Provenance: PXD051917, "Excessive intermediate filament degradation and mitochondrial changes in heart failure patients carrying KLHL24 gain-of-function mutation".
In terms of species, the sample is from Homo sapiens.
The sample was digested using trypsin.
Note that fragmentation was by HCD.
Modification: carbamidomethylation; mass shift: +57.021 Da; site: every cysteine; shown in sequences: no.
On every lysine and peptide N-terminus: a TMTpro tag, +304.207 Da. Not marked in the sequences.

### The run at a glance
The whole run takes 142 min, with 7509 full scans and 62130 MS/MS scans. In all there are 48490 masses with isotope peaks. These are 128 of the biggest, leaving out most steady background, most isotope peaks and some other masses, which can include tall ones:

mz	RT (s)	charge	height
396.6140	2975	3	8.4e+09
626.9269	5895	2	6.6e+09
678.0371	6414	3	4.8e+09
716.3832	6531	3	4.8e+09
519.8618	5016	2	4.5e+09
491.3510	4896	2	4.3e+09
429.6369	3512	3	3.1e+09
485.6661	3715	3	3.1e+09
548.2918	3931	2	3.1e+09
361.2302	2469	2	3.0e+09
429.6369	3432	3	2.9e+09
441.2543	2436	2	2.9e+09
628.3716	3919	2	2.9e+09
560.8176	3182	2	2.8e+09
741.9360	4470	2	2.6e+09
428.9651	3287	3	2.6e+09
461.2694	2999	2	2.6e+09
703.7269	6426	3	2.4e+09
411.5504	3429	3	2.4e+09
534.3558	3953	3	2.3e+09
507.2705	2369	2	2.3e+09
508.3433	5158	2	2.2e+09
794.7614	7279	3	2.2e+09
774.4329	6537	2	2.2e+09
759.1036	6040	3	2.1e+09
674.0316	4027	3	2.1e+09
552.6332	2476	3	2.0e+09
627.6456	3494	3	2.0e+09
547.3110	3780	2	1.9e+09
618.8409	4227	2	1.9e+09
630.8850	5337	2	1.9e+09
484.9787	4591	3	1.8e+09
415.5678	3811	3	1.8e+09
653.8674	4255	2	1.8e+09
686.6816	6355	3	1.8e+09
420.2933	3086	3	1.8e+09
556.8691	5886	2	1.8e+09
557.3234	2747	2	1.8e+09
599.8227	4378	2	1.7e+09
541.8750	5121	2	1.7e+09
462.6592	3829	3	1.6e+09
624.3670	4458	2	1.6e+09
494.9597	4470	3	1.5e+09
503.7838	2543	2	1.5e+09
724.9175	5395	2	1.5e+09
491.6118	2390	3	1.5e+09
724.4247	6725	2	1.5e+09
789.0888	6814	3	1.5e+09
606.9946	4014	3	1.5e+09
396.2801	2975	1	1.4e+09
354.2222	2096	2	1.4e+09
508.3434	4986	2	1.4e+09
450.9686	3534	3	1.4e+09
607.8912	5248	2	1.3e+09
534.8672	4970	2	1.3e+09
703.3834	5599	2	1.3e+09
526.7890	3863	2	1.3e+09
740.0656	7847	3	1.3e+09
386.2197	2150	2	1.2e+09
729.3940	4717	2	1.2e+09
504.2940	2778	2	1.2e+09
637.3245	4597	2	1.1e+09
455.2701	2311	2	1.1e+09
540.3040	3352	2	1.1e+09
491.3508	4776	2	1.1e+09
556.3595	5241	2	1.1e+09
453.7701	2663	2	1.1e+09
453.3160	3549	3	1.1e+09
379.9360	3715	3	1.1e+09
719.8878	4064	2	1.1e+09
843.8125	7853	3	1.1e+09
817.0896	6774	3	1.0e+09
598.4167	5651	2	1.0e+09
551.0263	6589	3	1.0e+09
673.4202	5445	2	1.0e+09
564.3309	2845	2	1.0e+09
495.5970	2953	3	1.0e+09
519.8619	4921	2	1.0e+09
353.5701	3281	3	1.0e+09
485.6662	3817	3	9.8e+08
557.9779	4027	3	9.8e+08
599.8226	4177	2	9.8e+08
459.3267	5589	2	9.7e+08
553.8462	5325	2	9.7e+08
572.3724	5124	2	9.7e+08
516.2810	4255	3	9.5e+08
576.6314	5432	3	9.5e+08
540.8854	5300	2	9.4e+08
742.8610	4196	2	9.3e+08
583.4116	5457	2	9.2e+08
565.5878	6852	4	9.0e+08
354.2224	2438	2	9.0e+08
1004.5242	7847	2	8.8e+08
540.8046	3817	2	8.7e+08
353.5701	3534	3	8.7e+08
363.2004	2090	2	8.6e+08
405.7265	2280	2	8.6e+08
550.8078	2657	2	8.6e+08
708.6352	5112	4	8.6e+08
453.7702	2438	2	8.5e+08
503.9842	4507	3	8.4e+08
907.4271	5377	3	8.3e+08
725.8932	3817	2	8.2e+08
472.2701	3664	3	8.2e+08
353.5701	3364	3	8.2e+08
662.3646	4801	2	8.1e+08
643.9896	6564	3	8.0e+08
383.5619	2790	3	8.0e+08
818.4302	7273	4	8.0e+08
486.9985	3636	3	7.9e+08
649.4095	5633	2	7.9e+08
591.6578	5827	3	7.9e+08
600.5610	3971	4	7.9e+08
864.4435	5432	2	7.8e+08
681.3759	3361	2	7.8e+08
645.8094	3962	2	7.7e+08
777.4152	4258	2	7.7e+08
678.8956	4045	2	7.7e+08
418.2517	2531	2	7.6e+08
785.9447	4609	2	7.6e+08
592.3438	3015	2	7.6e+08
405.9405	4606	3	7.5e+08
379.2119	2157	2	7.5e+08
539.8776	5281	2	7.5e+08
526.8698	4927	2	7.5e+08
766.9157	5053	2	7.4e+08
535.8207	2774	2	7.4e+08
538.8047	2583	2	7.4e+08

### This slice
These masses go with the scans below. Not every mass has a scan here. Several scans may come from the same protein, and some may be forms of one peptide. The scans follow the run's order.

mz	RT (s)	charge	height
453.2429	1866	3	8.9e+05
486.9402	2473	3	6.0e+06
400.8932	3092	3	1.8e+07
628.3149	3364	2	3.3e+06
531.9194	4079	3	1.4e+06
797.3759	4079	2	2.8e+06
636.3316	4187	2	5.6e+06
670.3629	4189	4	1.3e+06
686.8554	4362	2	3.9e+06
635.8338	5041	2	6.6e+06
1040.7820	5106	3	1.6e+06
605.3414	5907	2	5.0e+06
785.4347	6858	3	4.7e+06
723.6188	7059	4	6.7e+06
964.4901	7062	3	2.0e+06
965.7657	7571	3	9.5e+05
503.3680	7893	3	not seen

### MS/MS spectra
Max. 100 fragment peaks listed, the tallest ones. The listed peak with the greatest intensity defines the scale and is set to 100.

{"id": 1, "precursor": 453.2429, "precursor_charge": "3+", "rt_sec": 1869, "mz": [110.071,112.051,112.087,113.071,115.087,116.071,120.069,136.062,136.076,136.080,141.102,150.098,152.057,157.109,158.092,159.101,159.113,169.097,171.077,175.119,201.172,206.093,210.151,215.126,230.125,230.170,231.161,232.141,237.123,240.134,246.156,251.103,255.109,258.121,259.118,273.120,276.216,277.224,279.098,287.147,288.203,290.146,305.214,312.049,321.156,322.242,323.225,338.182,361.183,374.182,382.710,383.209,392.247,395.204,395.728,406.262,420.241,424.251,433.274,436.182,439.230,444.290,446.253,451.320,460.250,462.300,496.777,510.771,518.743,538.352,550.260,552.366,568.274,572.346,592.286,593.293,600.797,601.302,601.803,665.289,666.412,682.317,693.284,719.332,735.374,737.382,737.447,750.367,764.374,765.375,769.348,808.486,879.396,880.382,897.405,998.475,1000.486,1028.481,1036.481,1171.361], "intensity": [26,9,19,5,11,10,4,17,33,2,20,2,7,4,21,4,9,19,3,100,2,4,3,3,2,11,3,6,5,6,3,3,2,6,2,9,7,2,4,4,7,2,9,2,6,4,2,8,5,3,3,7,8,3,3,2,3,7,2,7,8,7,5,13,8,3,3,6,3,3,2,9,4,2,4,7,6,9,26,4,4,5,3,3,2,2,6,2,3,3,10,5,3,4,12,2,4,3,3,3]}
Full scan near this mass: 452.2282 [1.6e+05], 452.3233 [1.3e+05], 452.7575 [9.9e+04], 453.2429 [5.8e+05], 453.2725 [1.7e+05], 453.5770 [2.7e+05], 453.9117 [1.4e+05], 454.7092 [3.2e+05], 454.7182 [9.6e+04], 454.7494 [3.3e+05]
Marked peaks:
| m/z | ion |
|---|---|
| 175.119 | y1 +R |
| 338.182 | y2 +Y |
| 439.230 | y3 +T |
| 568.274 | y4 +E |
| 682.317 | y5 +N |
| 769.348 | y6 +S |
| 897.405 | y7 +Q |
| 231.161 | b1++ +R |
| 395.728 | b4++ +QSN |
| 460.250 | b5++ +E |
| 510.771 | b6++ +T |
| 157.109 | y1-H2O |
| 158.092 | y1-NH3 |
| 321.156 | y2-NH3 |
| 550.260 | y4-H2O |
| 665.289 | y5-NH3 |
| 879.396 | y7-H2O |
| 880.382 | y7-NH3 |
| 572.346 | b2-NH3 |
| 112.087 | imm(R-NH3) |
| 136.076 | imm(Y) |
| 305.214 | cleaved tag |
Best candidate: RQSNETYR
Est. probability: 0.99
Protein: RNA-binding protein 6 (RBM6, P78332)

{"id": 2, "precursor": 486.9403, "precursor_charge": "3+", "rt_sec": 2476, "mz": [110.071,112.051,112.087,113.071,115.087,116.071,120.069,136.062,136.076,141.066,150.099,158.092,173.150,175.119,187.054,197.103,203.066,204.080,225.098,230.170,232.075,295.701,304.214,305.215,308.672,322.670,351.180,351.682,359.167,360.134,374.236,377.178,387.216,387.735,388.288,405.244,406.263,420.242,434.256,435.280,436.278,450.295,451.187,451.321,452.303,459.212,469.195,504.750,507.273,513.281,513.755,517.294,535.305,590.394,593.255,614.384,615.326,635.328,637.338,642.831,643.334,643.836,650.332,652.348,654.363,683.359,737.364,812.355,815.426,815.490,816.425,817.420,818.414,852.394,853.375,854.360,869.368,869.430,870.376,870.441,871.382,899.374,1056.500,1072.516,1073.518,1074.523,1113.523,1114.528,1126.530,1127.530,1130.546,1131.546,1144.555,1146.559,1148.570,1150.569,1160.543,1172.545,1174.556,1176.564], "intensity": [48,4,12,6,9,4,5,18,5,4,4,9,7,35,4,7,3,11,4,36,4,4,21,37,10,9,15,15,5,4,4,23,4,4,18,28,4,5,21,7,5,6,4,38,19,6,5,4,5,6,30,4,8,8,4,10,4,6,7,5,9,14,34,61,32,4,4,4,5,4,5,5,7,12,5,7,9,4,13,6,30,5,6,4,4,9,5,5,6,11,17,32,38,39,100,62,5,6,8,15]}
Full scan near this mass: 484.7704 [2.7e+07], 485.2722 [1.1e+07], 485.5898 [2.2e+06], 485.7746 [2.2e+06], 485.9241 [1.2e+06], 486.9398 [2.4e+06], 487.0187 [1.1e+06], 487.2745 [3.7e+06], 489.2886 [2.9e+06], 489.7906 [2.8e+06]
Marked peaks:
| m/z | ion |
|---|---|
| 451.321 | y1 +K |
| 304.214 | y2++ +R |
| 405.244 | y4++ +SD |
| 513.281 | y6++ +TD |
| 434.256 | b1 +E |
| 535.305 | b2 +T |
| 650.332 | b3 +D |
| 737.364 | b4 +S |
| 852.394 | b5 +D |
| 504.750 | b6++ +R |
| 590.394 | y2-NH3 |
| 295.701 | y2-NH3++ |
| 517.294 | b2-H2O |
| 406.263 | a1 |
| 112.087 | imm(R-NH3) |
| 305.215 | cleaved tag |
Best candidate: ETDSDRK
Est. probability: 0.90
Protein: RNA-binding protein 6 (RBM6, P78332)

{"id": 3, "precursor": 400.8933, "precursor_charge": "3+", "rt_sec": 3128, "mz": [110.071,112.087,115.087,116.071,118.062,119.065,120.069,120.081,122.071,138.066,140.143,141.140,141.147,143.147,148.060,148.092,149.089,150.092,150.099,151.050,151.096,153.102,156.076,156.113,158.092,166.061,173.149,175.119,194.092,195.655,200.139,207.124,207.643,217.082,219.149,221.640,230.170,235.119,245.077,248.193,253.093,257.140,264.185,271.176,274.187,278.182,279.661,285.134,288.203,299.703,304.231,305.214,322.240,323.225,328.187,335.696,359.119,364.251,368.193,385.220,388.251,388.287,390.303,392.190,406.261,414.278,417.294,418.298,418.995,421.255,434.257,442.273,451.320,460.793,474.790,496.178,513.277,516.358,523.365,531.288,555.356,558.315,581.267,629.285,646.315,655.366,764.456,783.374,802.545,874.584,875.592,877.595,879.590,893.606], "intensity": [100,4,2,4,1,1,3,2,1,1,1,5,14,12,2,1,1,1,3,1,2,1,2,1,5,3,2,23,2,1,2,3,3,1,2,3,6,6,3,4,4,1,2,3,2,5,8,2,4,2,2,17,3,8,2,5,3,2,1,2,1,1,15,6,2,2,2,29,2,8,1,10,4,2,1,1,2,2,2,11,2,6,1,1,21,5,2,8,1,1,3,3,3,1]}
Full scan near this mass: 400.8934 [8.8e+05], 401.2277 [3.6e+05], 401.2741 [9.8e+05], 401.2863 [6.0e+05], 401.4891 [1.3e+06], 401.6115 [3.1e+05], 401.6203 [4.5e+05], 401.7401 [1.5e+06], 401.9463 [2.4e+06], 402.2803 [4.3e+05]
Marked peaks:
| m/z | ion |
|---|---|
| 175.119 | y1 +R |
| 288.203 | y2 +L |
| 531.288 | y4 +EN |
| 646.315 | y5 +D |
| 783.374 | y6 +H |
| 392.190 | y6++ |
| 418.298 | b1 +I |
| 555.356 | b2 +H |
| 278.182 | b2++ |
| 335.696 | b3++ +D |
| 158.092 | y1-NH3 |
| 271.176 | y2-NH3 |
| 385.220 | y3-NH3 |
| 513.277 | y4-H2O |
| 257.140 | y4-H2O++ |
| 629.285 | y5-NH3 |
| 390.303 | a1 |
| 217.082 | int. DE-CO |
| 245.077 | int. DE |
| 253.093 | int. HD |
| 359.119 | int. DEN |
| 496.178 | int. HDEN |
| 110.071 | imm(H) |
| 112.087 | imm(R-NH3) |
| 305.214 | cleaved tag |
Best candidate: IHDENLR
Est. probability: 0.98
Protein: Luc7-like protein 3 (LUC7L3, O95232)

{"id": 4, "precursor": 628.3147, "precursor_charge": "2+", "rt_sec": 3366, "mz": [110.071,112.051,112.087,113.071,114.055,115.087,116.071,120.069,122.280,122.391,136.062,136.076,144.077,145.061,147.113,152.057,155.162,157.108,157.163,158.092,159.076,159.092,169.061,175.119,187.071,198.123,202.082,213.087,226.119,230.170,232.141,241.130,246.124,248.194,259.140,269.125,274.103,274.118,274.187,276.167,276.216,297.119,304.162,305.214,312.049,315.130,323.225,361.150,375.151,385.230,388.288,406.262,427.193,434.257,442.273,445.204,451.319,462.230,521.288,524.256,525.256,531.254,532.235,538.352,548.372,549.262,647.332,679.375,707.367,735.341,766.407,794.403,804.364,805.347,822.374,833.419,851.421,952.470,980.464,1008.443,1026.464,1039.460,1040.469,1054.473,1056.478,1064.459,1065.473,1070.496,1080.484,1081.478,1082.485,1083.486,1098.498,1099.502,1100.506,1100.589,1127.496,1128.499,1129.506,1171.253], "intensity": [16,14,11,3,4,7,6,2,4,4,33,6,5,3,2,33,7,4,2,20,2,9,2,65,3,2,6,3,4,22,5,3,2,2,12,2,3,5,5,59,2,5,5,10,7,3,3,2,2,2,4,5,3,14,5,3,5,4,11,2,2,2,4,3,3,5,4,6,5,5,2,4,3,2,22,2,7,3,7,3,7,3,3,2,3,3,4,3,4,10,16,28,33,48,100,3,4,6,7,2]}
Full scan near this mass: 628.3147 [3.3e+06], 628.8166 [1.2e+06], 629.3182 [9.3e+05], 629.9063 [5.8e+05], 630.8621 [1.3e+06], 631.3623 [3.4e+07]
Marked peaks:
| m/z | ion |
|---|---|
| 175.119 | y1 +R |
| 276.167 | y2 +T |
| 462.230 | y4 +GE |
| 549.262 | y5 +S |
| 735.341 | y6 +W |
| 822.374 | y7 +S |
| 434.257 | b1 +E |
| 521.288 | b2 +S |
| 707.367 | b3 +W |
| 794.403 | b4 +S |
| 851.421 | b5 +G |
| 980.464 | b6 +E |
| 157.108 | y1-H2O |
| 158.092 | y1-NH3 |
| 259.140 | y2-NH3 |
| 445.204 | y4-NH3 |
| 531.254 | y5-H2O |
| 532.235 | y5-NH3 |
| 804.364 | y7-H2O |
| 805.347 | y7-NH3 |
| 406.262 | a1 |
| 679.375 | a3 |
| 766.407 | a4 |
| 952.470 | a6 |
| 274.103 | int. SGE |
| 361.150 | int. SWS |
| 375.151 | int. SGET |
| 112.087 | imm(R-NH3) |
| 159.092 | imm(W) |
| 305.214 | cleaved tag |
Best candidate: ESWSGETR
Est. probability: 0.99
Protein: RNA-binding protein 6 (RBM6, P78332)

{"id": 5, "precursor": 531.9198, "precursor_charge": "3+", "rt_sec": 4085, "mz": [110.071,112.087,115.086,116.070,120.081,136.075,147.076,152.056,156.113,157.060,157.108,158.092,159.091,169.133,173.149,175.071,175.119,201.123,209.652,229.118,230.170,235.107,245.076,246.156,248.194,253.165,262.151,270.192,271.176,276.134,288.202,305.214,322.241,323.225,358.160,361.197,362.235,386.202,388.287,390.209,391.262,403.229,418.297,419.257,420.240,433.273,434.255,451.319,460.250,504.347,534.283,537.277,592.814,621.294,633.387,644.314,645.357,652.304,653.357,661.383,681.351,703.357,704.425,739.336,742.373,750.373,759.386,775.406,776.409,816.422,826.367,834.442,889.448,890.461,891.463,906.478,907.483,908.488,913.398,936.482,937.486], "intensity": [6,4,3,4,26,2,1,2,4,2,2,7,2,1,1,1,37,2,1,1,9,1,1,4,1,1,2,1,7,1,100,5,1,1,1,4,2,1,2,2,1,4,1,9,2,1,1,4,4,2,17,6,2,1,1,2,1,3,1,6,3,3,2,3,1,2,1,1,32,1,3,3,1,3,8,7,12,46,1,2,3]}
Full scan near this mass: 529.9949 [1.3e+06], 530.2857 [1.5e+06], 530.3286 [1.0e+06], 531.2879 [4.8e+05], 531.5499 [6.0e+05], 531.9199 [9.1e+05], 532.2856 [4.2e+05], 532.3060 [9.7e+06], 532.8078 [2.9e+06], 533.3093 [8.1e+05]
Marked peaks:
| m/z | ion |
|---|---|
| 175.119 | y1 +R |
| 262.151 | y2 +S |
| 390.209 | y3 +Q |
| 537.277 | y4 +F |
| 652.304 | y5 +D |
| 739.336 | y6 +S |
| 826.367 | y7 +S |
| 913.398 | y8 +S |
| 362.235 | b1 +G |
| 419.257 | b2 +G |
| 534.283 | b3 +D |
| 681.351 | b4 +F |
| 157.108 | y1-H2O |
| 158.092 | y1-NH3 |
| 750.373 | b5-H2O |
| 391.262 | a2 |
| 653.357 | a4 |
| 112.087 | imm(R-NH3) |
| 120.081 | imm(F) |
| 305.214 | cleaved tag |
Best candidate: GGDFSSSDFQSR
Est. probability: 0.99
Protein: RNA-binding protein 6 (RBM6, P78332)

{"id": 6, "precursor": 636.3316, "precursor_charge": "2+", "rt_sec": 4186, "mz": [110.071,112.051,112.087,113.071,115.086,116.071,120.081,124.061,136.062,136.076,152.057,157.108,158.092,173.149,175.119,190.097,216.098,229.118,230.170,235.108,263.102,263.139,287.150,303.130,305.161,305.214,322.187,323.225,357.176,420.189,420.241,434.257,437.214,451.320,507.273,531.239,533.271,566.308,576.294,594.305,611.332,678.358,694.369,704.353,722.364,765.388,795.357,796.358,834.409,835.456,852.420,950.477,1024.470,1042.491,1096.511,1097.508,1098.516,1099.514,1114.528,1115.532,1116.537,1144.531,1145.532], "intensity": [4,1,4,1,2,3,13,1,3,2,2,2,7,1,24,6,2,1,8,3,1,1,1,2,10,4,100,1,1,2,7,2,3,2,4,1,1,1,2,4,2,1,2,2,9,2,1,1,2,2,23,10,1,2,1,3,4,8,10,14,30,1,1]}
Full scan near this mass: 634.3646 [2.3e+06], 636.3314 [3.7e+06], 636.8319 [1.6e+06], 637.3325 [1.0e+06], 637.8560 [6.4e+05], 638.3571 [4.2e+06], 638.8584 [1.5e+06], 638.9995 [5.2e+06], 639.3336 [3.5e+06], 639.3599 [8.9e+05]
Marked peaks:
| m/z | ion |
|---|---|
| 175.119 | y1 +R |
| 322.187 | y2 +F |
| 437.214 | y3 +D |
| 678.358 | y5 +QL |
| 765.388 | y6 +S |
| 852.420 | y7 +S |
| 420.241 | b1 +D |
| 507.273 | b2 +S |
| 594.305 | b3 +S |
| 722.364 | b4 +Q |
| 950.477 | b6 +LD |
| 157.108 | y1-H2O |
| 158.092 | y1-NH3 |
| 305.161 | y2-NH3 |
| 420.189 | y3-NH3 |
| 533.271 | y4-NH3 |
| 834.409 | y7-H2O |
| 576.294 | b3-H2O |
| 704.353 | b4-H2O |
| 566.308 | a3 |
| 694.369 | a4 |
| 216.098 | int. SQ |
| 229.118 | int. LD |
| 235.108 | int. DF-CO |
| 263.102 | int. DF |
| 303.130 | int. SSQ |
| 357.176 | int. QLD |
| 112.087 | imm(R-NH3) |
| 120.081 | imm(F) |
| 305.214 | cleaved tag |
Best candidate: DSSQLDFR
Est. probability: 0.99
Protein: RNA-binding protein 6 (RBM6, P78332)

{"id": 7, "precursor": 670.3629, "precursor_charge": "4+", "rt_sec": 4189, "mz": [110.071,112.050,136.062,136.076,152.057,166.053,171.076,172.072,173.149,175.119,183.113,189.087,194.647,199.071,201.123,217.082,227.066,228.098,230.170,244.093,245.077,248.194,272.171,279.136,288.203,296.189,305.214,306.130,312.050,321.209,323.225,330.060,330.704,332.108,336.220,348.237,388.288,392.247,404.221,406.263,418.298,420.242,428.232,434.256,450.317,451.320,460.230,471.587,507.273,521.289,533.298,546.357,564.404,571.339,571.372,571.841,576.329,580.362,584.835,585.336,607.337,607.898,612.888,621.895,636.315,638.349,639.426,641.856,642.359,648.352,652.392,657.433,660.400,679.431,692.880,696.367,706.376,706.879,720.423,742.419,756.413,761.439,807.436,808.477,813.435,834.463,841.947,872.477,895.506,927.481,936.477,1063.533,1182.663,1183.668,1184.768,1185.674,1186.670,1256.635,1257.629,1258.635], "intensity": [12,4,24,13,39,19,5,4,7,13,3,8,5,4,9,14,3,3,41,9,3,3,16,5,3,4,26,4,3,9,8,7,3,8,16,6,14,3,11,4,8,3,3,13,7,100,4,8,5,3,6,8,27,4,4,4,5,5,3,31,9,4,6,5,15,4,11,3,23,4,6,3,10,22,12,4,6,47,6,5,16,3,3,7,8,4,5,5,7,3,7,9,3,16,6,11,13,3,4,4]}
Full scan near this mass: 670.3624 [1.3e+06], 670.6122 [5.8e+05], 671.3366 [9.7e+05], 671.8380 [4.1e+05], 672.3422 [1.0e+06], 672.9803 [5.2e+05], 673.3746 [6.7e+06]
Marked peaks:
| m/z | ion |
|---|---|
| 451.320 | y1 +K |
| 564.404 | y2 +I |
| 679.431 | y3 +D |
| 808.477 | y4 +E |
| 895.506 | y5 +S |
| 434.256 | b1 +E |
| 521.289 | b2 +S |
| 636.315 | b3 +D |
| 585.336 | b5++ +TK |
| 642.359 | b6++ +N |
| 706.879 | b7++ +E |
| 756.413 | b8++ +V |
| 813.435 | b9++ +N |
| 841.947 | b10++ +G |
| 576.329 | b5-H2O++ |
| 927.481 | b12-NH3++ |
| 406.263 | a1 |
| 332.108 | int. SED |
| 305.214 | cleaved tag |
Best candidate: ESDTKNEVNGTSEDIK
Est. probability: 0.99
Protein: Luc7-like protein 3 (LUC7L3, O95232)

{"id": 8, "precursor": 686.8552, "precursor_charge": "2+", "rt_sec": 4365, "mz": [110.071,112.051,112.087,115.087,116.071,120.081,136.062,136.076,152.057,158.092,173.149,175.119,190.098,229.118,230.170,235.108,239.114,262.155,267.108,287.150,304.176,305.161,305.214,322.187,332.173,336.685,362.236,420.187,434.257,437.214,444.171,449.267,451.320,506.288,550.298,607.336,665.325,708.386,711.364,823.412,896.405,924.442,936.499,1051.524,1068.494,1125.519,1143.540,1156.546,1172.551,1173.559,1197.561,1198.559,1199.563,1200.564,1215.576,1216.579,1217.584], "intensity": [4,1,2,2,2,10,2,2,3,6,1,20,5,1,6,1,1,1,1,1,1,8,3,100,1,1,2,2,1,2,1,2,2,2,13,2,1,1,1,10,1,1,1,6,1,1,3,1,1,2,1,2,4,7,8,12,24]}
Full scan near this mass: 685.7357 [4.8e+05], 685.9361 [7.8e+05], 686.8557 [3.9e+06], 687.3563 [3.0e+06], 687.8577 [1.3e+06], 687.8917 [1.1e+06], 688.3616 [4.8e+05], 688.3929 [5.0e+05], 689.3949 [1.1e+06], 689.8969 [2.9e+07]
Marked peaks:
| m/z | ion |
|---|---|
| 175.119 | y1 +R |
| 322.187 | y2 +F |
| 437.214 | y3 +D |
| 550.298 | y4 +L |
| 665.325 | y5 +D |
| 924.442 | y8 +GTT |
| 362.236 | b1 +G |
| 449.267 | b2 +S |
| 506.288 | b3 +G |
| 607.336 | b4 +T |
| 708.386 | b5 +T |
| 823.412 | b6 +D |
| 936.499 | b7 +L |
| 1051.524 | b8 +D |
| 158.092 | y1-NH3 |
| 304.176 | y2-H2O |
| 305.161 | y2-NH3 |
| 420.187 | y3-NH3 |
| 229.118 | int. DL |
| 112.087 | imm(R-NH3) |
| 120.081 | imm(F) |
| 305.214 | cleaved tag |
Best candidate: GSGTTDLDFR
Est. probability: 0.99
Protein: RNA-binding protein 6 (RBM6, P78332)

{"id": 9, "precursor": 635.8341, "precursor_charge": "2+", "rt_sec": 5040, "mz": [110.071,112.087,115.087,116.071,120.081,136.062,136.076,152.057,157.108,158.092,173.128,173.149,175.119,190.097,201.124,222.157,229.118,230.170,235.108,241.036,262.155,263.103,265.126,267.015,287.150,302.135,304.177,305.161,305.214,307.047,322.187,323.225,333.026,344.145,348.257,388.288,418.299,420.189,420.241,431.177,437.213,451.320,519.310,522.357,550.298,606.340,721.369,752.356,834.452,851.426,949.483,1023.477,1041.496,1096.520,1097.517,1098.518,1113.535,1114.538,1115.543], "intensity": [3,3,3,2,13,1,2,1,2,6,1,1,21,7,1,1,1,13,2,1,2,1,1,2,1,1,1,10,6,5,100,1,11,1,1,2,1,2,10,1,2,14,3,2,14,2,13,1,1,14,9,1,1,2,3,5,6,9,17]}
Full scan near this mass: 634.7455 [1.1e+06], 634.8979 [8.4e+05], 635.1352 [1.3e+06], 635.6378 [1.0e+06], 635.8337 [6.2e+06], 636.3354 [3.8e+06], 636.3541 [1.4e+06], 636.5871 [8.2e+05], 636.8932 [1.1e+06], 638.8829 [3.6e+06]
Marked peaks:
| m/z | ion |
|---|---|
| 175.119 | y1 +R |
| 322.187 | y2 +F |
| 437.213 | y3 +D |
| 550.298 | y4 +L |
| 752.356 | y6 +SD |
| 851.426 | y7 +V |
| 420.241 | b1 +D |
| 519.310 | b2 +V |
| 606.340 | b3 +S |
| 721.369 | b4 +D |
| 834.452 | b5 +L |
| 949.483 | b6 +D |
| 157.108 | y1-H2O |
| 158.092 | y1-NH3 |
| 304.177 | y2-H2O |
| 305.161 | y2-NH3 |
| 420.189 | y3-NH3 |
| 201.124 | int. DL-CO |
| 229.118 | int. DL |
| 235.108 | int. DF-CO |
| 263.103 | int. DF |
| 302.135 | int. VSD |
| 344.145 | int. DLD |
| 431.177 | int. SDLD |
| 112.087 | imm(R-NH3) |
| 120.081 | imm(F) |
| 305.214 | cleaved tag |
Best candidate: DVSDLDFR
Est. probability: 0.99
Protein: RNA-binding protein 6 (RBM6, P78332)

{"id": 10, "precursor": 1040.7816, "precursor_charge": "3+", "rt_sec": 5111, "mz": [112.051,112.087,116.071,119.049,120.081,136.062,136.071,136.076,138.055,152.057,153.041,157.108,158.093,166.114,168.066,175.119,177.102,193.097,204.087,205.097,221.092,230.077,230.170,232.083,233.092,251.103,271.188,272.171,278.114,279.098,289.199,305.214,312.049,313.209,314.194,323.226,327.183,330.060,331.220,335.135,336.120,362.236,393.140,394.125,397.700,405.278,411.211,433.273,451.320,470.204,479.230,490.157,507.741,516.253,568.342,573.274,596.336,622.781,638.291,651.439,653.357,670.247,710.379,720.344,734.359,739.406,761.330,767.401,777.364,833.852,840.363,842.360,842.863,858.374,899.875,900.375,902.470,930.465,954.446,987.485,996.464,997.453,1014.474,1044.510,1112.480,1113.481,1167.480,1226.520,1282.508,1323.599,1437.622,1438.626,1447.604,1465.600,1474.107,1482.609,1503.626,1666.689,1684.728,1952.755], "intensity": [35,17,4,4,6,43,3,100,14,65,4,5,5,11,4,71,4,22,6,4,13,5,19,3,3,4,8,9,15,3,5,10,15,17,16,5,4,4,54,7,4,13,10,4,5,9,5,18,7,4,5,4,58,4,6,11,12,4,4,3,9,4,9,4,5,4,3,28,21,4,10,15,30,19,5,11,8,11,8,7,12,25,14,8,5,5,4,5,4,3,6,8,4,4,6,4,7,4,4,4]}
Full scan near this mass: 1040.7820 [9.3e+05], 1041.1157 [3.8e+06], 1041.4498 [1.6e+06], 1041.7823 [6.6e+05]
Marked peaks: -
Best candidate: unidentified

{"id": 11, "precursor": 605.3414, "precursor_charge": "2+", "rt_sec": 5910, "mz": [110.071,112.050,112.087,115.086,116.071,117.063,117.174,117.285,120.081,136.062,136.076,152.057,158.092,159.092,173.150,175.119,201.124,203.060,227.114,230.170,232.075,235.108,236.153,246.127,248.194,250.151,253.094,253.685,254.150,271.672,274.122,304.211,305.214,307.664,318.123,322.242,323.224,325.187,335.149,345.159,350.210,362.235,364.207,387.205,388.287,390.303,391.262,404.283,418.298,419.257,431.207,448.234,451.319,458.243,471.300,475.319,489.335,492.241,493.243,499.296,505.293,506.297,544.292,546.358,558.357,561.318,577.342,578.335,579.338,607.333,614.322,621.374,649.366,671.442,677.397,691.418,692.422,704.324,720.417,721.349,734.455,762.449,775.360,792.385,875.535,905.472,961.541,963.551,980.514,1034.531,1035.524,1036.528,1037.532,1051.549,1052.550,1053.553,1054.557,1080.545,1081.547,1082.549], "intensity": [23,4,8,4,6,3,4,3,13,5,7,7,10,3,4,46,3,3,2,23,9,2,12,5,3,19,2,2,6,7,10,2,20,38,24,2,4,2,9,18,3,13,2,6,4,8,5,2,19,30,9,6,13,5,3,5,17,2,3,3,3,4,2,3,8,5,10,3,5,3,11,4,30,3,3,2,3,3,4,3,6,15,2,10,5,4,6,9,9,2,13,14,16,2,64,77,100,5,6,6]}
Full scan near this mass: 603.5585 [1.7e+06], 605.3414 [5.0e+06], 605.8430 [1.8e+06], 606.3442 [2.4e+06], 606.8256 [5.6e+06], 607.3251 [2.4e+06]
Marked peaks:
| m/z | ion |
|---|---|
| 175.119 | y1 +R |
| 335.149 | y2 +C |
| 448.234 | y3 +L |
| 561.318 | y4 +L |
| 721.349 | y5 +C |
| 792.385 | y6 +A |
| 418.298 | b1 +L |
| 489.335 | b2 +A |
| 649.366 | b3 +C |
| 762.449 | b4 +L |
| 875.535 | b5 +L |
| 158.092 | y1-NH3 |
| 318.123 | y2-NH3 |
| 431.207 | y3-NH3 |
| 544.292 | y4-NH3 |
| 704.324 | y5-NH3 |
| 775.360 | y6-NH3 |
| 390.303 | a1 |
| 621.374 | a3 |
| 734.455 | a4 |
| 345.159 | int. ACL |
| 387.205 | int. CLL |
| 458.243 | int. ACLL |
| 112.087 | imm(R-NH3) |
| 305.214 | cleaved tag |
Best candidate: LACLLCR
Est. probability: 0.99
Protein: RNA-binding protein 6 (RBM6, P78332) (or a close relative)

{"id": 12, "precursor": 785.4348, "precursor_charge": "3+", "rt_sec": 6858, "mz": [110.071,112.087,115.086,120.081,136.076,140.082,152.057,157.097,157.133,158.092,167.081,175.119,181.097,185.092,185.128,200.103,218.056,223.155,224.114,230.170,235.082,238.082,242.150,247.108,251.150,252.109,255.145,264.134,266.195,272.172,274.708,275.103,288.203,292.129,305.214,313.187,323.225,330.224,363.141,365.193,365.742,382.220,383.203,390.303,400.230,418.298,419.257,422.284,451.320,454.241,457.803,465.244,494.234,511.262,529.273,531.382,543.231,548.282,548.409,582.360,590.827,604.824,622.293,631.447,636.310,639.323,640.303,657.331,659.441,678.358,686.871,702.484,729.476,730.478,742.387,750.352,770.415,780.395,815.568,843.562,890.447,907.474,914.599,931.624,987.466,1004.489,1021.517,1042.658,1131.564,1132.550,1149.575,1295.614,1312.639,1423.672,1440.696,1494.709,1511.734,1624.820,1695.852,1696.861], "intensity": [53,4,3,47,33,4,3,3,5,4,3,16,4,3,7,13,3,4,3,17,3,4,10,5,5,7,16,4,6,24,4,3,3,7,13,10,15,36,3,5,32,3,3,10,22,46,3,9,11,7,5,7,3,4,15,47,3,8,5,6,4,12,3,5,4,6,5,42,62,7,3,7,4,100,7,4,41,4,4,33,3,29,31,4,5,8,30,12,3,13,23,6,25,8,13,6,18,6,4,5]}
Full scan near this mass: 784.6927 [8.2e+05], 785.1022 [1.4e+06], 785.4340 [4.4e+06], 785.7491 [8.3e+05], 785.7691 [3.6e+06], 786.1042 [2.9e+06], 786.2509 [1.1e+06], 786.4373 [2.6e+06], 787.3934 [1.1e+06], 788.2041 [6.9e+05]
Marked peaks:
| m/z | ion |
|---|---|
| 175.119 | y1 +R |
| 272.172 | y2 +P |
| 400.230 | y3 +Q |
| 529.273 | y4 +E |
| 657.331 | y5 +Q |
| 770.415 | y6 +L |
| 907.474 | y7 +H |
| 454.241 | y7++ |
| 1021.517 | y8 +N |
| 511.262 | y8++ |
| 1149.575 | y9 +Q |
| 1312.639 | y10 +Y |
| 1440.696 | y11 +Q |
| 1511.734 | y12 +A |
| 1624.820 | y13 +L |
| 1695.852 | y14 +A |
| 418.298 | b1 +L |
| 531.382 | b2 +L |
| 659.441 | b3 +Q |
| 730.478 | b4 +A |
| 843.562 | b5 +L |
| 914.599 | b6 +A |
| 1042.658 | b7 +Q |
| 158.092 | y1-NH3 |
| 255.145 | y2-NH3 |
| 382.220 | y3-H2O |
| 383.203 | y3-NH3 |
| 639.323 | y5-H2O |
| 640.303 | y5-NH3 |
| 890.447 | y7-NH3 |
| 1004.489 | y8-NH3 |
| 1131.564 | y9-H2O |
| 1132.550 | y9-NH3 |
| 1295.614 | y10-NH3 |
| 1423.672 | y11-NH3 |
| 1494.709 | y12-NH3 |
| 390.303 | a1 |
| 631.447 | a3 |
| 702.484 | a4 |
| 815.568 | a5 |
| 157.133 | int. AL-CO |
| 185.128 | int. AL |
| 200.103 | int. QA |
| 223.155 | int. HL-CO |
| 224.114 | int. NH-CO |
| 242.150 | int. LQ |
| 251.150 | int. HL |
| 252.109 | int. NH |
| 264.134 | int. QY-CO |
| 292.129 | int. QY |
| 313.187 | int. LQA |
| 365.193 | int. NHL |
| 543.231 | int. YQNH |
| 110.071 | imm(H) |
| 112.087 | imm(R-NH3) |
| 136.076 | imm(Y) |
| 305.214 | cleaved tag |
| 1696.861 | y14 isotope |
Best candidate: LLQALAQYQNHLQEQPR
Est. probability: 0.99
Protein: Myb-binding protein 1A (MYBBP1A, Q9BQG0)

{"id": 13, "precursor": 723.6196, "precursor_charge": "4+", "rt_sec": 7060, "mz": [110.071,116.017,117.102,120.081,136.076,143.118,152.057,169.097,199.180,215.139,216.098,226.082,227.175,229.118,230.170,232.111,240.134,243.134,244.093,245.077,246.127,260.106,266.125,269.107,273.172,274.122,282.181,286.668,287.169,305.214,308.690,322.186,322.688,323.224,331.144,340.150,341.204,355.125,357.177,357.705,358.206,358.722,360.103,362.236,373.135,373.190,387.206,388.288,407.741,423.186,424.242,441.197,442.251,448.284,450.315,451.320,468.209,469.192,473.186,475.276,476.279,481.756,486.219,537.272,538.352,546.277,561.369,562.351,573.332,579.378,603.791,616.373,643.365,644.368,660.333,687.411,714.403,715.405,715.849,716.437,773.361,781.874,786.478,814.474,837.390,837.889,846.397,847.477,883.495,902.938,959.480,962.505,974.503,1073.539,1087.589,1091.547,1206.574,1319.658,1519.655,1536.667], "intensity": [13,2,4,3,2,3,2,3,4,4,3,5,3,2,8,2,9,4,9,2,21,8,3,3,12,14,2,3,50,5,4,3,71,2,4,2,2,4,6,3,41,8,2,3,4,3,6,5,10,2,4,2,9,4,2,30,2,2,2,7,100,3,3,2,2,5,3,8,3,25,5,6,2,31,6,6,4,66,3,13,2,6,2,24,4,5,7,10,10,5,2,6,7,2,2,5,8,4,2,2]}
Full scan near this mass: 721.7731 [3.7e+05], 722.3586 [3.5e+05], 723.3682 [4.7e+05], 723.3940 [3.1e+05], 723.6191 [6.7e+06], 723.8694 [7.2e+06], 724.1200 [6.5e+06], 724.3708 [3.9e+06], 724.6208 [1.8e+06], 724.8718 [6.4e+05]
Marked peaks:
| m/z | ion |
|---|---|
| 451.320 | y1 +K |
| 579.378 | y2 +Q |
| 716.437 | y3 +H |
| 358.722 | y3++ |
| 847.477 | y4 +M |
| 424.242 | y4++ |
| 962.505 | y5 +D |
| 481.756 | y5++ |
| 1091.547 | y6 +E |
| 546.277 | y6++ |
| 1206.574 | y7 +D |
| 603.791 | y7++ |
| 1319.658 | y8 +L |
| 660.333 | y8++ |
| 781.874 | y10++ +NE |
| 846.397 | y11++ +E |
| 902.938 | y12++ +L |
| 959.480 | y13++ +L |
| 362.236 | b1 +G |
| 476.279 | b2 +N |
| 573.332 | b3 +P |
| 644.368 | b4 +A |
| 715.405 | b5 +A |
| 814.474 | b6 +V |
| 974.503 | b7 +C |
| 1087.589 | b8 +L |
| 561.369 | y2-H2O |
| 562.351 | y2-NH3 |
| 1073.539 | y6-H2O |
| 537.272 | y6-H2O++ |
| 715.849 | y9-H2O++ |
| 773.361 | y10-NH3++ |
| 837.390 | y11-H2O++ |
| 837.889 | y11-NH3++ |
| 448.284 | a2 |
| 616.373 | a4 |
| 687.411 | a5 |
| 786.478 | a6 |
| 169.097 | int. PA |
| 199.180 | int. LL-CO |
| 215.139 | int. LE-CO |
| 216.098 | int. EN-CO |
| 226.082 | int. EN-H2O |
| 227.175 | int. LL |
| 229.118 | int. LD |
| 232.111 | int. VC-CO |
| 240.134 | int. PAA |
| 243.134 | int. LE |
| 244.093 | int. EN |
| 245.077 | int. DE |
| 246.127 | int. CL-CO |
| 260.106 | int. VC |
| 266.125 | int. HQ |
| 269.107 | int. MH |
| 274.122 | int. CL |
| 331.144 | int. AVC |
| 355.125 | int. ENE-H2O |
| 357.177 | int. LEN |
| 360.103 | int. DED |
| 373.135 | int. ENE |
| 373.190 | int. VCL |
| 387.206 | int. CLL |
| 473.186 | int. LDED |
| 486.219 | int. LENE |
| 110.071 | imm(H) |
| 305.214 | cleaved tag |
Best candidate: GNPAAVCLLENELDEDMHQK
Est. probability: 0.99
Protein: Phenazine biosynthesis-like domain-containing protein (PBLD, P30039)

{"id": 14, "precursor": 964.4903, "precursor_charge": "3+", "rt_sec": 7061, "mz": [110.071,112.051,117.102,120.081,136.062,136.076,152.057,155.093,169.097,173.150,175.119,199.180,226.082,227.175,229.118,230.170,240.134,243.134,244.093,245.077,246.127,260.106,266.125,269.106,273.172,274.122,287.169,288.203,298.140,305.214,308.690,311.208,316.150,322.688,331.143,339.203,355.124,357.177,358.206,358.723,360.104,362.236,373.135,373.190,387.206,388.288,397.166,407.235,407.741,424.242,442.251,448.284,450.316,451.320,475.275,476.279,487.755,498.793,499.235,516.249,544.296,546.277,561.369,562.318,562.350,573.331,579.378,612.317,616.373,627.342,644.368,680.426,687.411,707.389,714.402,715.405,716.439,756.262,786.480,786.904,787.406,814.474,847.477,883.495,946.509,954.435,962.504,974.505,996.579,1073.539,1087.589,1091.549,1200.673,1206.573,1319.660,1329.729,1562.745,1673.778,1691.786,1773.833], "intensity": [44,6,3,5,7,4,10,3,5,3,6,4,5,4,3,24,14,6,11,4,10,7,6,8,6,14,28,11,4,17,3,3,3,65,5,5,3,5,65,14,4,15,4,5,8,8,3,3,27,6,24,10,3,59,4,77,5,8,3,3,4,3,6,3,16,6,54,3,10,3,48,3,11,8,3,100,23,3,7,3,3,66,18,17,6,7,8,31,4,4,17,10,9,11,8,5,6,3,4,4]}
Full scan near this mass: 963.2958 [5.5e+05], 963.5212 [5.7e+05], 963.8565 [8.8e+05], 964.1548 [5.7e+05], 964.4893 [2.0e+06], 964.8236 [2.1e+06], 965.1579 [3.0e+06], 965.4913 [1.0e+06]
Same neutral mass as scan 13, in a different charge state and at about the same time. The peaks in common include that scan's y3++, y4, y4++, y5, y6, y6++, y7 and y8.
Marked peaks:
| m/z | ion |
|---|---|
| 451.320 | y1 +K |
| 579.378 | y2 +Q |
| 716.439 | y3 +H |
| 358.723 | y3++ |
| 847.477 | y4 +M |
| 424.242 | y4++ |
| 962.504 | y5 +D |
| 1091.549 | y6 +E |
| 546.277 | y6++ |
| 1206.573 | y7 +D |
| 1319.660 | y8 +L |
| 1562.745 | y10 +NE |
| 1691.786 | y11 +E |
| 362.236 | b1 +G |
| 476.279 | b2 +N |
| 573.331 | b3 +P |
| 644.368 | b4 +A |
| 715.405 | b5 +A |
| 814.474 | b6 +V |
| 974.505 | b7 +C |
| 1087.589 | b8 +L |
| 1200.673 | b9 +L |
| 561.369 | y2-H2O |
| 562.350 | y2-NH3 |
| 1073.539 | y6-H2O |
| 1673.778 | y11-H2O |
| 627.342 | b4-NH3 |
| 448.284 | a2 |
| 616.373 | a4 |
| 687.411 | a5 |
| 786.480 | a6 |
| 946.509 | a7 |
| 169.097 | int. PA |
| 199.180 | int. LL-CO |
| 226.082 | int. EN-H2O |
| 227.175 | int. LL |
| 229.118 | int. LD |
| 240.134 | int. PAA |
| 243.134 | int. LE |
| 244.093 | int. EN |
| 245.077 | int. DE |
| 246.127 | int. CL-CO |
| 260.106 | int. VC |
| 266.125 | int. HQ |
| 269.106 | int. MH |
| 274.122 | int. CL |
| 331.143 | int. AVC |
| 339.203 | int. PAAV |
| 355.124 | int. ENE-H2O |
| 357.177 | int. LEN |
| 360.104 | int. DED |
| 373.135 | int. ENE |
| 373.190 | int. VCL |
| 387.206 | int. CLL |
| 397.166 | int. MHQ |
| 499.235 | int. PAAVC |
| 516.249 | int. CLLE |
| 612.317 | int. PAAVCL |
| 110.071 | imm(H) |
| 305.214 | cleaved tag |
Best candidate: GNPAAVCLLENELDEDMHQK
Est. probability: 0.99
Protein: Phenazine biosynthesis-like domain-containing protein (PBLD, P30039)

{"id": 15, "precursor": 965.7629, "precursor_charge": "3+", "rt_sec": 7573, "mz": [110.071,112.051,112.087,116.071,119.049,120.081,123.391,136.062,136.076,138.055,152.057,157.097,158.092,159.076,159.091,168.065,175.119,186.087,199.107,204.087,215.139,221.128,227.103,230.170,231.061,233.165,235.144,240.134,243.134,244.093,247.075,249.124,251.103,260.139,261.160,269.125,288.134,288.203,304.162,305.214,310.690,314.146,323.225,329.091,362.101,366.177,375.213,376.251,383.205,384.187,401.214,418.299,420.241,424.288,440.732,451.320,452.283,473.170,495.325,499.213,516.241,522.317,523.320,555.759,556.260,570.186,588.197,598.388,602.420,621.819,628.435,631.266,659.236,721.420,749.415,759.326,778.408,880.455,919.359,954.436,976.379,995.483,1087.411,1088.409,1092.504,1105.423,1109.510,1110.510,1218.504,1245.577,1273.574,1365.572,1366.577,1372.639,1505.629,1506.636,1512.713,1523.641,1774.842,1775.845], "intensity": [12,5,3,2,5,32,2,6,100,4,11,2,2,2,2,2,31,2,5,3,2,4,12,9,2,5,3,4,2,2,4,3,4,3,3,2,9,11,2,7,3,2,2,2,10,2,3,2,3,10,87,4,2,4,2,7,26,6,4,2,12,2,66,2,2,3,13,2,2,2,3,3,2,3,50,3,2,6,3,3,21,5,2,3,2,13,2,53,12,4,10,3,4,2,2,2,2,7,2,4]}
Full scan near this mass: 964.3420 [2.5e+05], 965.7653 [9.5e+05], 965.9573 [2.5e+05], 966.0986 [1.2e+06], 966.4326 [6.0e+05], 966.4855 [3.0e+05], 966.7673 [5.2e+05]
Marked peaks:
| m/z | ion |
|---|---|
| 175.119 | y1 +R |
| 304.162 | y2 +E |
| 401.214 | y3 +P |
| 516.241 | y4 +D |
| 631.266 | y5 +D |
| 759.326 | y6 +Q |
| 919.359 | y7 +C |
| 976.379 | y8 +G |
| 1105.423 | y9 +E |
| 1218.504 | y10 +L |
| 1365.572 | y11 +F |
| 1523.641 | y13 +GT |
| 452.283 | b1 +F |
| 523.320 | b2 +A |
| 749.415 | b4 +PE |
| 880.455 | b5 +M |
| 995.483 | b6 +D |
| 1110.510 | b7 +D |
| 1273.574 | b8 +Y |
| 1372.639 | b9 +V |
| 158.092 | y1-NH3 |
| 383.205 | y3-H2O |
| 384.187 | y3-NH3 |
| 499.213 | y4-NH3 |
| 1087.411 | y9-H2O |
| 1505.629 | y13-H2O |
| 1092.504 | b7-H2O |
| 1512.713 | b11-H2O |
| 424.288 | a1 |
| 495.325 | a2 |
| 721.420 | a4 |
| 1245.577 | a8 |
| 157.097 | int. VG |
| 159.076 | int. GT |
| 199.107 | int. PE-CO |
| 215.139 | int. LE-CO |
| 221.128 | int. TF-CO |
| 227.103 | int. PE |
| 231.061 | int. DD |
| 233.165 | int. FL-CO |
| 243.134 | int. LE |
| 244.093 | int. QD |
| 247.075 | int. MD |
| 249.124 | int. TF |
| 261.160 | int. FL |
| 362.101 | int. MDD |
| 473.170 | int. PEMD |
| 588.197 | int. PEMDD |
| 112.087 | imm(R-NH3) |
| 120.081 | imm(F) |
| 136.076 | imm(Y) |
| 305.214 | cleaved tag |
| 1366.577 | y11 isotope |
| 1506.636 | y13-H2O isotope |
Best candidate: FAPEMDDYVGTFLEGCQDDPER
Est. probability: 0.99
Protein: Myb-binding protein 1A (MYBBP1A, Q9BQG0)

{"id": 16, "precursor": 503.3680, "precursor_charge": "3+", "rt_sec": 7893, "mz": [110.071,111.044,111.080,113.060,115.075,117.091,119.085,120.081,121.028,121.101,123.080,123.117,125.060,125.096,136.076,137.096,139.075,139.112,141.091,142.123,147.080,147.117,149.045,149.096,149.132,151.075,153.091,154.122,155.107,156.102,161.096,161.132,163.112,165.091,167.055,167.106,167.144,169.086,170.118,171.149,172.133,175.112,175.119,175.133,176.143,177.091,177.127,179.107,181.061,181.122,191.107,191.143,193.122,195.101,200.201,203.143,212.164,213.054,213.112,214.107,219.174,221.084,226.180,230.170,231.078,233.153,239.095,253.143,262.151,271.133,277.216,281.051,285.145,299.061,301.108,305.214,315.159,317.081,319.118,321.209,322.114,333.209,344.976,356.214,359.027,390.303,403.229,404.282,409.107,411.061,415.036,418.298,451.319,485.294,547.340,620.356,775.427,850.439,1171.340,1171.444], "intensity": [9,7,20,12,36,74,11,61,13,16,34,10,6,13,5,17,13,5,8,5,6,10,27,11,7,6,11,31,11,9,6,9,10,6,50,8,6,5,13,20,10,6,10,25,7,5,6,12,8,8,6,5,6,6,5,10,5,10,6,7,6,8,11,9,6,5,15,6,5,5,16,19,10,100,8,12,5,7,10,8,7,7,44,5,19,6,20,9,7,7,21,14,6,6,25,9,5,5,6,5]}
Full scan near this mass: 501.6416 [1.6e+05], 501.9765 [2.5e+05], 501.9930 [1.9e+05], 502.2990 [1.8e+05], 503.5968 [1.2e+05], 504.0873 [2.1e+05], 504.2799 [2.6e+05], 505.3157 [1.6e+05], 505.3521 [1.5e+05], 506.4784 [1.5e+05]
Marked peaks: -
Best candidate: no reliable match

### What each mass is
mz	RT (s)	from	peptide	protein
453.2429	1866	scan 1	RQSNETYR	RBM6
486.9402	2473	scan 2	ETDSDRK	RBM6
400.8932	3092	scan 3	IHDENLR	LUC7L3
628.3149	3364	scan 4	ESWSGETR	RBM6
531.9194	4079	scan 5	GGDFSSSDFQSR	RBM6
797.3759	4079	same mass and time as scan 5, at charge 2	GGDFSSSDFQSR	RBM6
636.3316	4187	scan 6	DSSQLDFR	RBM6
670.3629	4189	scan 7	ESDTKNEVNGTSEDIK	LUC7L3
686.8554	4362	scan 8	GSGTTDLDFR	RBM6
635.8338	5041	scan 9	DVSDLDFR	RBM6
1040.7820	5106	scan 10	unassigned	-
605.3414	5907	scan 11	LACLLCR	RBM6 (or a close relative)
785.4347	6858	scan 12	LLQALAQYQNHLQEQPR	MYBBP1A
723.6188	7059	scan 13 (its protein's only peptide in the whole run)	GNPAAVCLLENELDEDMHQK	PBLD (rests on one peptide)
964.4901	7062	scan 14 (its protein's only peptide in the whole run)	GNPAAVCLLENELDEDMHQK	PBLD (rests on one peptide)
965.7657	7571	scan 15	FAPEMDDYVGTFLEGCQDDPER	MYBBP1A
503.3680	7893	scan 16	unassigned	-

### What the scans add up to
- Scans 1, 2, 4, 5, 6, 8, 9 and 11: 8 peptides of RNA-binding protein 6 (RBM6, P78332). These scans cover residues 97-116, 219-226, 239-248, 643-650, 955-961, 1036-1042 and 1101-1108 of its 1123 residues. 1 of the peptides could also come from a close relative.
- Scans 3 and 7: 2 peptides of Luc7-like protein 3 (LUC7L3, O95232). These scans cover residues 61-67 and 409-424 of its 432 residues.
- Scans 12 and 15: 2 peptides of Myb-binding protein 1A (MYBBP1A, Q9BQG0). These scans cover residues 162-178 and 348-369 of its 1328 residues.